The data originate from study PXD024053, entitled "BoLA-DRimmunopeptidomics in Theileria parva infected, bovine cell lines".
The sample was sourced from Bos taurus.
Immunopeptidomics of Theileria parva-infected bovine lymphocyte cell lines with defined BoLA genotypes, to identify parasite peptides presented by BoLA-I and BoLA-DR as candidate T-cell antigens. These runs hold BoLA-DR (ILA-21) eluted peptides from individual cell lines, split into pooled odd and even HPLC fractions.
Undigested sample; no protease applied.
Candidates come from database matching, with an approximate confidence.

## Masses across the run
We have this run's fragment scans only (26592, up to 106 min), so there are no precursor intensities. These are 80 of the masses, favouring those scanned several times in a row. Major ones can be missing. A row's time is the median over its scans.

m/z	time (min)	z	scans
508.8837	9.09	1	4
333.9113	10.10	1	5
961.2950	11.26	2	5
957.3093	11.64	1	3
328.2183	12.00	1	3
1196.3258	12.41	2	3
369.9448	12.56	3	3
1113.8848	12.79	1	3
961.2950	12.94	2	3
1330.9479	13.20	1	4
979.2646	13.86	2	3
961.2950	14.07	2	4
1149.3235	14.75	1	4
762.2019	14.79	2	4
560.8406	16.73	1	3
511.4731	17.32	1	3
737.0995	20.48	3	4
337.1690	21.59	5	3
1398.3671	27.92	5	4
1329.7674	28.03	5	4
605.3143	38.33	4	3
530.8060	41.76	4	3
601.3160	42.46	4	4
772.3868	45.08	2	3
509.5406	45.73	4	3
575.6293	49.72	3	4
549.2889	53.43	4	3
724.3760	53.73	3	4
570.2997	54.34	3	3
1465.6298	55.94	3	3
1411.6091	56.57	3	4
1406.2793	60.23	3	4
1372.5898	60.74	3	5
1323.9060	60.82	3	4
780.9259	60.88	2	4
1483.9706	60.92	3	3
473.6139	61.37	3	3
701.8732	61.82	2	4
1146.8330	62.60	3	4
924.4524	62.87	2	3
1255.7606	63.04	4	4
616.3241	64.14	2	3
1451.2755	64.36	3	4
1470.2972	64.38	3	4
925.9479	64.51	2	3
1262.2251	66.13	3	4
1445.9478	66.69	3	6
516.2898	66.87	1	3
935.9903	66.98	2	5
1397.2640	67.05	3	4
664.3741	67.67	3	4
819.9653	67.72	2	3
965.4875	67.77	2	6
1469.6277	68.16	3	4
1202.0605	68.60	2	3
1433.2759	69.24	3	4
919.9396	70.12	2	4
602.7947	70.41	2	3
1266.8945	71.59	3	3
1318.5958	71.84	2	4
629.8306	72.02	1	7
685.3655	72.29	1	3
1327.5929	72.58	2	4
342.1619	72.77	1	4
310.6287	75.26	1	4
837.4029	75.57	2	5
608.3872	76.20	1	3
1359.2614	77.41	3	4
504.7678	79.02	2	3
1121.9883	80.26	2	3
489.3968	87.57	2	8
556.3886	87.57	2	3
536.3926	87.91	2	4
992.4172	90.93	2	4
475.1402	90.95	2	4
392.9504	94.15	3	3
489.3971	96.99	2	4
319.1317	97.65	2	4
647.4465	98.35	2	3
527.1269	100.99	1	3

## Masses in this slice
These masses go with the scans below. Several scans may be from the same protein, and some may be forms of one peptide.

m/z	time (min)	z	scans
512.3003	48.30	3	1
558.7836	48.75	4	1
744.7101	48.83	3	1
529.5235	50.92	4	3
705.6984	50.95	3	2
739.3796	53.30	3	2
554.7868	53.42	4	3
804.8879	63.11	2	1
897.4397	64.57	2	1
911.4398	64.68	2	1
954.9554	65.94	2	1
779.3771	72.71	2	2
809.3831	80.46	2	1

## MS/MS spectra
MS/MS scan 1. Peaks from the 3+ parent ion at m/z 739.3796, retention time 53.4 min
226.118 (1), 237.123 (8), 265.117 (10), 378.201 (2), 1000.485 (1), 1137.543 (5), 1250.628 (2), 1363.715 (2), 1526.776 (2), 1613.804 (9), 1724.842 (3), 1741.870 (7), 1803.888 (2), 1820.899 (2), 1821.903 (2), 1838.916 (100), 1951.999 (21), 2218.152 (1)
Rank 1: TYLPQSYLIHEHMVITDR (prob. 99%)
Ions assigned:
- y15, 1838.92
- y16, 1952.00
- b2, 265.12
- a2, 237.12
- y14, 1741.87
- y9, 1137.54
- y14-NH3, 1724.84
- y15-NH3, 1821.90
- y12, 1526.78
- y10, 1250.63
- y11, 1363.72
- b3, 378.20
- y15-H2O, 1820.90
- y8, 1000.49
- int PQ, 226.12

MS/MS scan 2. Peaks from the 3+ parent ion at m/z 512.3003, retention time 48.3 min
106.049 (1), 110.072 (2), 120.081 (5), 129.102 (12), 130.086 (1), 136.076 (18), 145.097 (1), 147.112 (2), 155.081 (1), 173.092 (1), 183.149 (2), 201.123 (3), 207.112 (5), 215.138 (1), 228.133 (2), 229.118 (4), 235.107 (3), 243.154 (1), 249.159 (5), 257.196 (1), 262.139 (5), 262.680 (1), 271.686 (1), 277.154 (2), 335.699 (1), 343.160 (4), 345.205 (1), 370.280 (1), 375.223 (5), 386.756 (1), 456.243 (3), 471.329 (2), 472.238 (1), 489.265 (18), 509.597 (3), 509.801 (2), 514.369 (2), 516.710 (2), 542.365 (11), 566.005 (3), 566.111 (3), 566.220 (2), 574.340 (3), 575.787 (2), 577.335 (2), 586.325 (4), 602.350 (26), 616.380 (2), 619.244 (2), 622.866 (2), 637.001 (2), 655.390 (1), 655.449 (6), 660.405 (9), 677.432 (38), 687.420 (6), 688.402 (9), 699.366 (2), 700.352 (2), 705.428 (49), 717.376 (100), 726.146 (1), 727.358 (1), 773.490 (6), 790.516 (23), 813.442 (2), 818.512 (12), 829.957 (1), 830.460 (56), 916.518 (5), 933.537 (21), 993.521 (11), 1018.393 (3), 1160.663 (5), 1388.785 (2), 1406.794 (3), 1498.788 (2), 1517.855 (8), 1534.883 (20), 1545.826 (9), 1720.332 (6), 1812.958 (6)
Rank 1: KKLTAYLDLNLDK (prob. 99%)
Ions assigned:
- y6, 717.38
- y7, 830.46
- b6, 705.43
- a6, 677.43
- y5, 602.35
- a7, 790.52
- b8, 933.54
- precursor, 1534.88
- imm Y, 136.08
- y4, 489.27
- b2++, 129.10
- b7, 818.51
- y8, 993.52
- b5, 542.37
- b6-NH3, 688.40
- b6-H2O, 687.42
- y3, 375.22
- y2, 262.14
- int AY-CO, 207.11
- b10, 1160.66
- int YL-CO, 249.16
- b8-NH3, 916.52
- int DLN, 343.16
- int LD, 229.12
- int LD-CO, 201.12
- y12, 1406.79
- int LDLN, 456.24
- int AY, 235.11
- b4, 471.33
- b12, 1388.79
- y1, 147.11
- y6-H2O, 699.37
- int YL, 277.15
- int LN, 228.13
- y6-NH3, 700.35
- a5, 514.37
- y4-NH3, 472.24
- int TA, 173.09
- b5++, 271.69
- b2, 257.20
- int TA-H2O, 155.08
- b3, 370.28
- b5-H2O++, 262.68
- int TA-CO, 145.10
- int LT, 215.14
- y1-NH3, 130.09

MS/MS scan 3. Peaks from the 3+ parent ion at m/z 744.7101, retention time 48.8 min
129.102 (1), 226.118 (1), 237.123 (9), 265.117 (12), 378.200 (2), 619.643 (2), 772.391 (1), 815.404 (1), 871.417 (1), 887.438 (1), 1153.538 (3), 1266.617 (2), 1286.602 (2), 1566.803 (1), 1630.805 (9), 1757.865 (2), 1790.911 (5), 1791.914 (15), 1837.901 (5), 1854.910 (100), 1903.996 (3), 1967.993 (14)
Compared with scan 1, the neutral mass is about 15.99 Da heavier. The peaks in common include scan 1's b2 and b3. Shifted by that mass: that scan's y9 to 1153.54, y10 to 1266.62, y14 to 1757.87, y15 to 1854.91, y16 to 1967.99.
Rank 1: TYLPQSYLIHEHM[Oxidation]VITDR (prob. 90%)
Ions assigned:
- y15, 1854.91
- y16, 1967.99
- b2, 265.12
- a2, 237.12
- y15-CH4SO, 1790.91
- y16-CH4SO, 1904.00
- y9, 1153.54
- y14, 1757.87
- y10, 1266.62
- b3, 378.20
- y7, 887.44
- int PQ, 226.12

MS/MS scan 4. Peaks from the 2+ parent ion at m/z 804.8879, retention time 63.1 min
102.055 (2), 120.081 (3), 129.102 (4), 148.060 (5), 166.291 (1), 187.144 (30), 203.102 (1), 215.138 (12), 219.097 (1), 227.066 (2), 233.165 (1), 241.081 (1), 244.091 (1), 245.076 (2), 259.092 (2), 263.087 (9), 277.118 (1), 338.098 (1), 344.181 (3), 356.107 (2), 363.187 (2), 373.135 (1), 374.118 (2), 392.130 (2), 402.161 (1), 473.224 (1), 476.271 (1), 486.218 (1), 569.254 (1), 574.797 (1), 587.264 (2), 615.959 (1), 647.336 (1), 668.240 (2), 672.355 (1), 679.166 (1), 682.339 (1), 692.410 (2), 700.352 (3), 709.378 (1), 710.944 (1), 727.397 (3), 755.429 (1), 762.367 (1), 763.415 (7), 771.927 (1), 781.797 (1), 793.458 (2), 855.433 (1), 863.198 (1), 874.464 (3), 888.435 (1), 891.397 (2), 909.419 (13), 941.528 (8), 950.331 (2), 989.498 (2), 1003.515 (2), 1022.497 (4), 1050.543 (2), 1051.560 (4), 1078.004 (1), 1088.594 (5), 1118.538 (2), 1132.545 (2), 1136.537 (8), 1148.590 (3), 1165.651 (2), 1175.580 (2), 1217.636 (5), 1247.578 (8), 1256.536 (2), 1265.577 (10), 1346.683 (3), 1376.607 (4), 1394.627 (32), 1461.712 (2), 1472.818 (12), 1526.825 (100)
Rank 1: TIEENIKIFEEDE (prob. 99%)
Ions assigned:
- y11, 1394.63
- a2, 187.14
- y7, 909.42
- b2, 215.14
- y10, 1265.58
- y2, 263.09
- y10-H2O, 1247.58
- b8, 941.53
- y9, 1136.54
- b10, 1217.64
- y1, 148.06
- b9, 1088.59
- y11-H2O, 1376.61
- y8, 1022.50
- b6, 700.35
- b11, 1346.68
- imm F, 120.08
- b3, 344.18
- y9-H2O, 1118.54
- b5, 587.26
- b12, 1461.71
- y3, 392.13
- int EE, 259.09
- y3-H2O, 374.12
- y5, 668.24
- y2-H2O, 245.08
- imm E, 102.06
- int FE, 277.12
- b6-H2O, 682.34
- b5-H2O, 569.25
- int EE-H2O, 241.08
- int IEEN, 486.22
- a6, 672.36
- int EN, 244.09
- b4, 473.22
- int EEN, 373.14

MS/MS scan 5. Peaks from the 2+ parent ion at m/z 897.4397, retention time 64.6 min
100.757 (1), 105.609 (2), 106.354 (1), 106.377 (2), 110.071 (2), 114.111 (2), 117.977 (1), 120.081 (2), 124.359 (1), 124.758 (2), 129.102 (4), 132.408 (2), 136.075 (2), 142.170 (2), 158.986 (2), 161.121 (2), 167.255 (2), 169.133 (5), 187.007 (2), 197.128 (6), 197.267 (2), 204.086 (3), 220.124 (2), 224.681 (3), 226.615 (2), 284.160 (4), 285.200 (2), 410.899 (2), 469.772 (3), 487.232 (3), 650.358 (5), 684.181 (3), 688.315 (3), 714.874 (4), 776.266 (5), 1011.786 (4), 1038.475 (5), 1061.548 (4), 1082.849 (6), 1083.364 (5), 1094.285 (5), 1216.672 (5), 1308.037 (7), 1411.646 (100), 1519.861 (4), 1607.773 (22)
Rank 1: SVPVPEFADSDPANIVH (prob. 90%)
Ions assigned:
- y13, 1411.65
- y15, 1607.77
- int VP, 197.13
- int VP-CO, 169.13
- y6, 650.36
- y10, 1038.48
- b3, 284.16
- imm H, 110.07
- imm F, 120.08

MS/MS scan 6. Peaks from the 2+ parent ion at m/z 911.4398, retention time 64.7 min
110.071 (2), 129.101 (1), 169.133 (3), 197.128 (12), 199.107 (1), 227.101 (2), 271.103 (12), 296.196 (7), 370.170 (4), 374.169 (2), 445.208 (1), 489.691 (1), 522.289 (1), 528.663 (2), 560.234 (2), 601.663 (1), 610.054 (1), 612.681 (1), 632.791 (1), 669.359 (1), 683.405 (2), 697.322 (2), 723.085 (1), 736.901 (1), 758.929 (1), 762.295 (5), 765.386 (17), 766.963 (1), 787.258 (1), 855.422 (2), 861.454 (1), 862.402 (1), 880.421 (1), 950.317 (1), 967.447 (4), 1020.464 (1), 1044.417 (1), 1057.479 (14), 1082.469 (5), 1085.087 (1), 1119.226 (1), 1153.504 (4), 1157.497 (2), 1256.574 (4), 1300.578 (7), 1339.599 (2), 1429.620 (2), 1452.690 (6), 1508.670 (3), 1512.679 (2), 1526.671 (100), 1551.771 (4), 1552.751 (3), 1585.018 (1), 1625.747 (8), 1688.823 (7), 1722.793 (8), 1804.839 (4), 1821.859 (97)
Rank 1: VPVPEFADSDPANIVHD (prob. 99%)
Ions assigned:
- y14, 1526.67
- precursor, 1821.86
- y7, 765.39
- b10, 1057.48
- b2, 197.13
- y2, 271.10
- y15, 1625.75
- y16, 1722.79
- b16, 1688.82
- b3, 296.20
- y12, 1300.58
- b14, 1452.69
- y10, 1082.47
- b15, 1551.77
- y11, 1153.50
- y3, 370.17
- y9, 967.45
- a2, 169.13
- y14-H2O, 1508.67
- imm H, 110.07
- y13, 1429.62
- int PE, 227.10
- b8, 855.42
- int PEF, 374.17
- int PEFAD, 560.23
- b6, 669.36
- y8-H2O, 862.40
- int PEFA, 445.21
- y8, 880.42
- b5, 522.29
- int PE-CO, 199.11

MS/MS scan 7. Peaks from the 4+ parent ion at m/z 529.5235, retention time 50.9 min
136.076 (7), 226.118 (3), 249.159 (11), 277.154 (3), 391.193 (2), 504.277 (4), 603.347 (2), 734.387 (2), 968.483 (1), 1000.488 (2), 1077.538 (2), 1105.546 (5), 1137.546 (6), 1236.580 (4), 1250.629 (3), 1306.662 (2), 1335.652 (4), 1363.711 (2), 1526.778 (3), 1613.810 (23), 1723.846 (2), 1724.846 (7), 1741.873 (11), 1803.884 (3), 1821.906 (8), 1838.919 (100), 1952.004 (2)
Compared with scan 1, the neutral mass is about 101.05 Da lighter. Recurring here: scan 1's y8, y9, y10, y11, y12, y14, y15 and y16. Shifted by that mass: that scan's b3 to 277.15 (b2 here).
Rank 1: YLPQSYLIHEHMVITDR (prob. 99%)
Ions assigned:
- y15, 1838.92
- y13, 1613.81
- a2, 249.16
- y14, 1741.87
- y15-NH3, 1821.91
- imm Y, 136.08
- y14-NH3, 1724.85
- y9, 1137.55
- y4, 504.28
- y12, 1526.78
- b2, 277.15
- y10, 1250.63
- int PQ, 226.12
- y11, 1363.71
- y14-H2O, 1723.85
- y16, 1952.00
- y5, 603.35
- y8, 1000.49
- y6, 734.39
- y3, 391.19

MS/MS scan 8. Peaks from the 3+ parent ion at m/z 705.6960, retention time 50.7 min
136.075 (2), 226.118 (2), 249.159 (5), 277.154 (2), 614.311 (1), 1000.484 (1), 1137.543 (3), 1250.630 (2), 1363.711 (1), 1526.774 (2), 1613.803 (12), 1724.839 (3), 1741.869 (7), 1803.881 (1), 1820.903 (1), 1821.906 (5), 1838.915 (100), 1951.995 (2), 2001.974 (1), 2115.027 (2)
The same neutral mass as scan 7, at another charge and at about the same time. The peaks in common include that scan's y9, y10, y11, y12, y13, y14, y15 and y16.
Rank 1: YLPQSYLIHEHMVITDR (prob. 99%)
Ions assigned:
- y15, 1838.92
- y13, 1613.80
- y14, 1741.87
- a2, 249.16
- y9, 1137.54
- y14-NH3, 1724.84
- imm Y, 136.08
- y16, 1952.00
- y12, 1526.77
- int PQ, 226.12
- b2, 277.15
- y10, 1250.63
- y8, 1000.48
- y11, 1363.71
- y15-H2O, 1820.90

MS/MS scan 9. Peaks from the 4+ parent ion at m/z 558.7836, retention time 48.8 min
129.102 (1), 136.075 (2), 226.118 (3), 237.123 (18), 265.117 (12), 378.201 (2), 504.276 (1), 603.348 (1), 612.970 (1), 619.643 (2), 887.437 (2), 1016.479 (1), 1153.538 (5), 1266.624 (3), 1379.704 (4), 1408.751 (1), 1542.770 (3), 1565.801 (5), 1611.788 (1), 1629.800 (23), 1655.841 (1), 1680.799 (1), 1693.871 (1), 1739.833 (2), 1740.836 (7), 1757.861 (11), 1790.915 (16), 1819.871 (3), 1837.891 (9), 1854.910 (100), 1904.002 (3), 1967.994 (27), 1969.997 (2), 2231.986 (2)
Same neutral mass as scan 3, in a different charge state and at about the same time. Shared peaks include that scan's b2, b3, y7, y9, y10, y14, y15 and y16.
Rank 1: TYLPQSYLIHEHM[Oxidation]VITDR (prob. 99%)
Ions assigned:
- y15, 1854.91
- y16, 1967.99
- a2, 237.12
- y15-CH4SO, 1790.92
- b2, 265.12
- y14, 1757.86
- y15-NH3, 1837.89
- y14-NH3, 1740.84
- y13-CH4SO, 1565.80
- y9, 1153.54
- y11, 1379.70
- y10, 1266.62
- y12, 1542.77
- int PQ, 226.12
- y16-CH4SO, 1904.00
- y7, 887.44
- y14-H2O, 1739.83
- imm Y, 136.08
- b3, 378.20
- y8, 1016.48
- y14-CH4SO, 1693.87
- y4, 504.28
- y5, 603.35

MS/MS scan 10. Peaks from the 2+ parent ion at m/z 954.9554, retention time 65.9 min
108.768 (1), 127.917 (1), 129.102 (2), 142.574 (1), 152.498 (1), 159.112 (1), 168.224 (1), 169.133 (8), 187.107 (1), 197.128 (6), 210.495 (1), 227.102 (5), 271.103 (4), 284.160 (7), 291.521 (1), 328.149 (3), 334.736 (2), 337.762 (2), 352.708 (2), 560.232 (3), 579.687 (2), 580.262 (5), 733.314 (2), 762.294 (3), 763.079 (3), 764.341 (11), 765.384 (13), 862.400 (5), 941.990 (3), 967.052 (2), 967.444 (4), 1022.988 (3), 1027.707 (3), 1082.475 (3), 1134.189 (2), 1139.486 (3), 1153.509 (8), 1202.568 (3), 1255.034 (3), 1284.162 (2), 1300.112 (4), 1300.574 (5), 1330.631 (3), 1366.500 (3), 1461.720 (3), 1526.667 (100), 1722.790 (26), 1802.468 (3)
Relative to scan 6, this peptide measures about 87.03 Da heavier. Shared peaks include scan 6's y2, y7, y9, y10, y11, y12, y14 and y16. Moved by the same mass: that scan's b2 to 284.16 (b3 here).
Rank 1: SVPVPEFADSDPANIVHD (prob. 99%)
Ions assigned:
- y14, 1526.67
- y16, 1722.79
- y7, 765.38
- int VP-CO, 169.13
- y11, 1153.51
- b3, 284.16
- int VP, 197.13
- y8-H2O, 862.40
- y12, 1300.57
- int PE, 227.10
- y2, 271.10
- y9, 967.44
- y10, 1082.48
- int PEFAD, 560.23
- b2, 187.11
- a2, 159.11

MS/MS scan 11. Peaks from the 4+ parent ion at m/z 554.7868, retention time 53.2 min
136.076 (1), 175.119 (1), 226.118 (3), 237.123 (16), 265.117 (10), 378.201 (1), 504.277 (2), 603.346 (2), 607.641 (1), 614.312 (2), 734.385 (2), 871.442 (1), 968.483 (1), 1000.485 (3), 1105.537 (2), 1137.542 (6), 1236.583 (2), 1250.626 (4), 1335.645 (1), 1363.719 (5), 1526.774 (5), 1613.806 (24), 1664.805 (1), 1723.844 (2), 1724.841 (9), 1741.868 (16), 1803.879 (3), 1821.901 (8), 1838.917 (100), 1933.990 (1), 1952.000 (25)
The same neutral mass as scan 1, in a different charge state and at about the same time. The peaks in common include that scan's y8, y9, y10, y11, y12, y14, y15 and y16.
Rank 1: TYLPQSYLIHEHMVITDR (prob. 99%)
Ions assigned:
- y15, 1838.92
- y16, 1952.00
- a2, 237.12
- y14, 1741.87
- b2, 265.12
- y14-NH3, 1724.84
- y15-NH3, 1821.90
- y9, 1137.54
- y11, 1363.72
- y12, 1526.77
- y10, 1250.63
- y8, 1000.49
- int PQ, 226.12
- y4, 504.28
- y14-H2O, 1723.84
- y5, 603.35
- y6, 734.39
- imm Y, 136.08
- b3, 378.20
- y7, 871.44
- y16-H2O, 1933.99
- y1, 175.12

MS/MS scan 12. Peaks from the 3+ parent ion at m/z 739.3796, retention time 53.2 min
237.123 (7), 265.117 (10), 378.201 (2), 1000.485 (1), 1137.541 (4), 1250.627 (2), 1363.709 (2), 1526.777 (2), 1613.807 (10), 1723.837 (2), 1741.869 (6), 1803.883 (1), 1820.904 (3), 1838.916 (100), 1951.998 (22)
The same precursor as scan 1 and at about the same time. The peaks in common include that scan's y8, y9, y10, y11, y12, y14, y15 and y16.
Rank 1: TYLPQSYLIHEHMVITDR (prob. 99%)
Ions assigned:
- y15, 1838.92
- y16, 1952.00
- b2, 265.12
- a2, 237.12
- y14, 1741.87
- y9, 1137.54
- y15-H2O, 1820.90
- y10, 1250.63
- y12, 1526.78
- b3, 378.20
- y11, 1363.71
- y8, 1000.49

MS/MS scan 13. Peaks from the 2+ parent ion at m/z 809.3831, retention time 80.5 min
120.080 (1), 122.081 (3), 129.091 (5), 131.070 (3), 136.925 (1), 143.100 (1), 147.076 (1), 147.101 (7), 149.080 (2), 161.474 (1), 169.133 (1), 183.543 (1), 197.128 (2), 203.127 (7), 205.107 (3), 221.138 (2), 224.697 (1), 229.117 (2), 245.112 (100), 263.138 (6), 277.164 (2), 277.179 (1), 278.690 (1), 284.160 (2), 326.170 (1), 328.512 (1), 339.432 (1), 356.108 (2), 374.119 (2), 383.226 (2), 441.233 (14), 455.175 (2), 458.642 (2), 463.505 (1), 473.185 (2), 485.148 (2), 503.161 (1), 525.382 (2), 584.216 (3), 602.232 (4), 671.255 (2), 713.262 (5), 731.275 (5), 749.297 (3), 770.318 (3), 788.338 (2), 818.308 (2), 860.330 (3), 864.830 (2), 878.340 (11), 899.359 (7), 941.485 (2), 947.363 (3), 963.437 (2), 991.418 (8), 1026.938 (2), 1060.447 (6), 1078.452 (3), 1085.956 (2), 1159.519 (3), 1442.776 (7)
Rank 1: EEDEVEFISVPVPE (prob. 99%)
Ions assigned:
- y2, 245.11
- y4, 441.23
- b7, 878.34
- b8, 991.42
- b9-H2O, 1060.45
- b6-H2O, 713.26
- b6, 731.28
- b5, 602.23
- b5-H2O, 584.22
- b9, 1078.45
- b10-H2O, 1159.52
- b7-H2O, 860.33
- int VP, 197.13
- b3-H2O, 356.11
- int EDEV, 473.19
- int SVP, 284.16
- b4-H2O, 485.15
- b3, 374.12
- int EV, 229.12
- int SVPV, 383.23
- int VP-CO, 169.13
- y3-H2O, 326.17
- b4, 503.16
- imm F, 120.08

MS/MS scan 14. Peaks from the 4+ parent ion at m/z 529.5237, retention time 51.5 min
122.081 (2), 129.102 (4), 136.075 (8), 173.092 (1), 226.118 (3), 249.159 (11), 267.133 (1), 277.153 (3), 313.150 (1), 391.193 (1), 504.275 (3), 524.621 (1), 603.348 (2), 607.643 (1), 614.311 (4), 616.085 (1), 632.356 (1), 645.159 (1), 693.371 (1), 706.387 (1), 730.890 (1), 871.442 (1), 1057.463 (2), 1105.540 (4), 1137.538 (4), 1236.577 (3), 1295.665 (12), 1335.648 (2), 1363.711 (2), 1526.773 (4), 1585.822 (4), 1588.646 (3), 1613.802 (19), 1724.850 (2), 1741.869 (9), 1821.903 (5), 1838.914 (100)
Same neutral mass as scan 8, at another charge. Recurring here: scan 8's b2, y9, y11, y12, y13, y14 and y15.
Rank 1: YLPQSYLIHEHMVITDR (prob. 99%)
Ions assigned:
- y15, 1838.91
- y13, 1613.80
- a2, 249.16
- y14, 1741.87
- imm Y, 136.08
- y15-NH3, 1821.90
- y9, 1137.54
- y12, 1526.77
- y4, 504.28
- b2, 277.15
- int PQ, 226.12
- y11, 1363.71
- y5, 603.35
- y3, 391.19
- y7, 871.44
- int PQS, 313.15

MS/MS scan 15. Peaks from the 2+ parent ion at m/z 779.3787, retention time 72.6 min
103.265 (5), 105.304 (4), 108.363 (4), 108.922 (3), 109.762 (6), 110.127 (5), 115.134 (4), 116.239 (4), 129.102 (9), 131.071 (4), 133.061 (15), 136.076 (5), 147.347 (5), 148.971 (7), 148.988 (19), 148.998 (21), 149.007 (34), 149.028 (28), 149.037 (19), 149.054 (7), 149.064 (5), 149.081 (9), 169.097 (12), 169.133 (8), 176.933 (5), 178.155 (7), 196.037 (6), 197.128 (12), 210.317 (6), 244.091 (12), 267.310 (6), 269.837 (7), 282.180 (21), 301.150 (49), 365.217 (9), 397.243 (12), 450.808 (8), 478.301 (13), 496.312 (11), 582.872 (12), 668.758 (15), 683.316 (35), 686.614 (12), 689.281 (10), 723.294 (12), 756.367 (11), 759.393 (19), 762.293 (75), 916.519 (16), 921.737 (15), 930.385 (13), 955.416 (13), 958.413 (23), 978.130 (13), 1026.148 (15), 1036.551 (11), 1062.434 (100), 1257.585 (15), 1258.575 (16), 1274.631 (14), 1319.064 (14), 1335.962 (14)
Rank 1: ISVPVPEFADSDPAN (prob. 90%)
Ions assigned:
- y10, 1062.43
- y3, 301.15
- b3-H2O, 282.18
- y1, 133.06
- b12, 1257.59
- b5-H2O, 478.30
- b4, 397.24
- b5, 496.31

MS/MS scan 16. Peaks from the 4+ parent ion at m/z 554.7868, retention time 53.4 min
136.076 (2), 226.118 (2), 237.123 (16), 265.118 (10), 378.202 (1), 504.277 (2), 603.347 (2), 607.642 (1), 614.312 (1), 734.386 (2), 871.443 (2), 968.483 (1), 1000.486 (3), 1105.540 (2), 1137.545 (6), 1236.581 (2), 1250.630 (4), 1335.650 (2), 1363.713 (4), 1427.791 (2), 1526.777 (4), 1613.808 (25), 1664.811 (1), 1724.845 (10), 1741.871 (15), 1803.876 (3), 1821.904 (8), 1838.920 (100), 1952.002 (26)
The same precursor as scan 11 and at about the same time. Recurring here: that scan's y8, y9, y10, y11, y12, y14, y15 and y16.
Rank 1: TYLPQSYLIHEHMVITDR (prob. 99%)
Ions assigned:
- y15, 1838.92
- y16, 1952.00
- a2, 237.12
- y14, 1741.87
- b2, 265.12
- y14-NH3, 1724.85
- y15-NH3, 1821.90
- y9, 1137.55
- y12, 1526.78
- y11, 1363.71
- y10, 1250.63
- y8, 1000.49
- int PQ, 226.12
- y4, 504.28
- y6, 734.39
- y5, 603.35
- imm Y, 136.08
- y7, 871.44
- b3, 378.20

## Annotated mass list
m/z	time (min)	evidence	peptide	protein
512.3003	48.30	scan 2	KKLTAYLDLNLDK	ITM2B
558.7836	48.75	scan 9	TYLPQSYLIHEHM[Oxidation]VITDR	ITM2B
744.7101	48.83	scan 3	TYLPQSYLIHEHM[Oxidation]VITDR	ITM2B
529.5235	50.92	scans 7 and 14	YLPQSYLIHEHMVITDR	ITM2B
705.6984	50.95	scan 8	YLPQSYLIHEHMVITDR	ITM2B
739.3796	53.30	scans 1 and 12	TYLPQSYLIHEHMVITDR	ITM2B
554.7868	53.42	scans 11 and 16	TYLPQSYLIHEHMVITDR	ITM2B
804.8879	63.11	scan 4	TIEENIKIFEEDE	ITM2B
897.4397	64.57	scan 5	SVPVPEFADSDPANIVH	ITM2B
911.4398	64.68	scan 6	VPVPEFADSDPANIVHD	ITM2B
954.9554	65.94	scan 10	SVPVPEFADSDPANIVHD	ITM2B
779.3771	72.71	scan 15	ISVPVPEFADSDPAN	ITM2B
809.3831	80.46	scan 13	EEDEVEFISVPVPE	ITM2B

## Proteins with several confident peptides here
- Scans 1, 2, 3, 4, 5, 6, 7, 8, 9, 10, 11, 12, 13, 14, 15 and 16: 9 peptides of Integral membrane protein 2B (ITM2B, Q3T0P7). These scans cover residues 114-148, 151-163 and 191-208 of its 266 residues.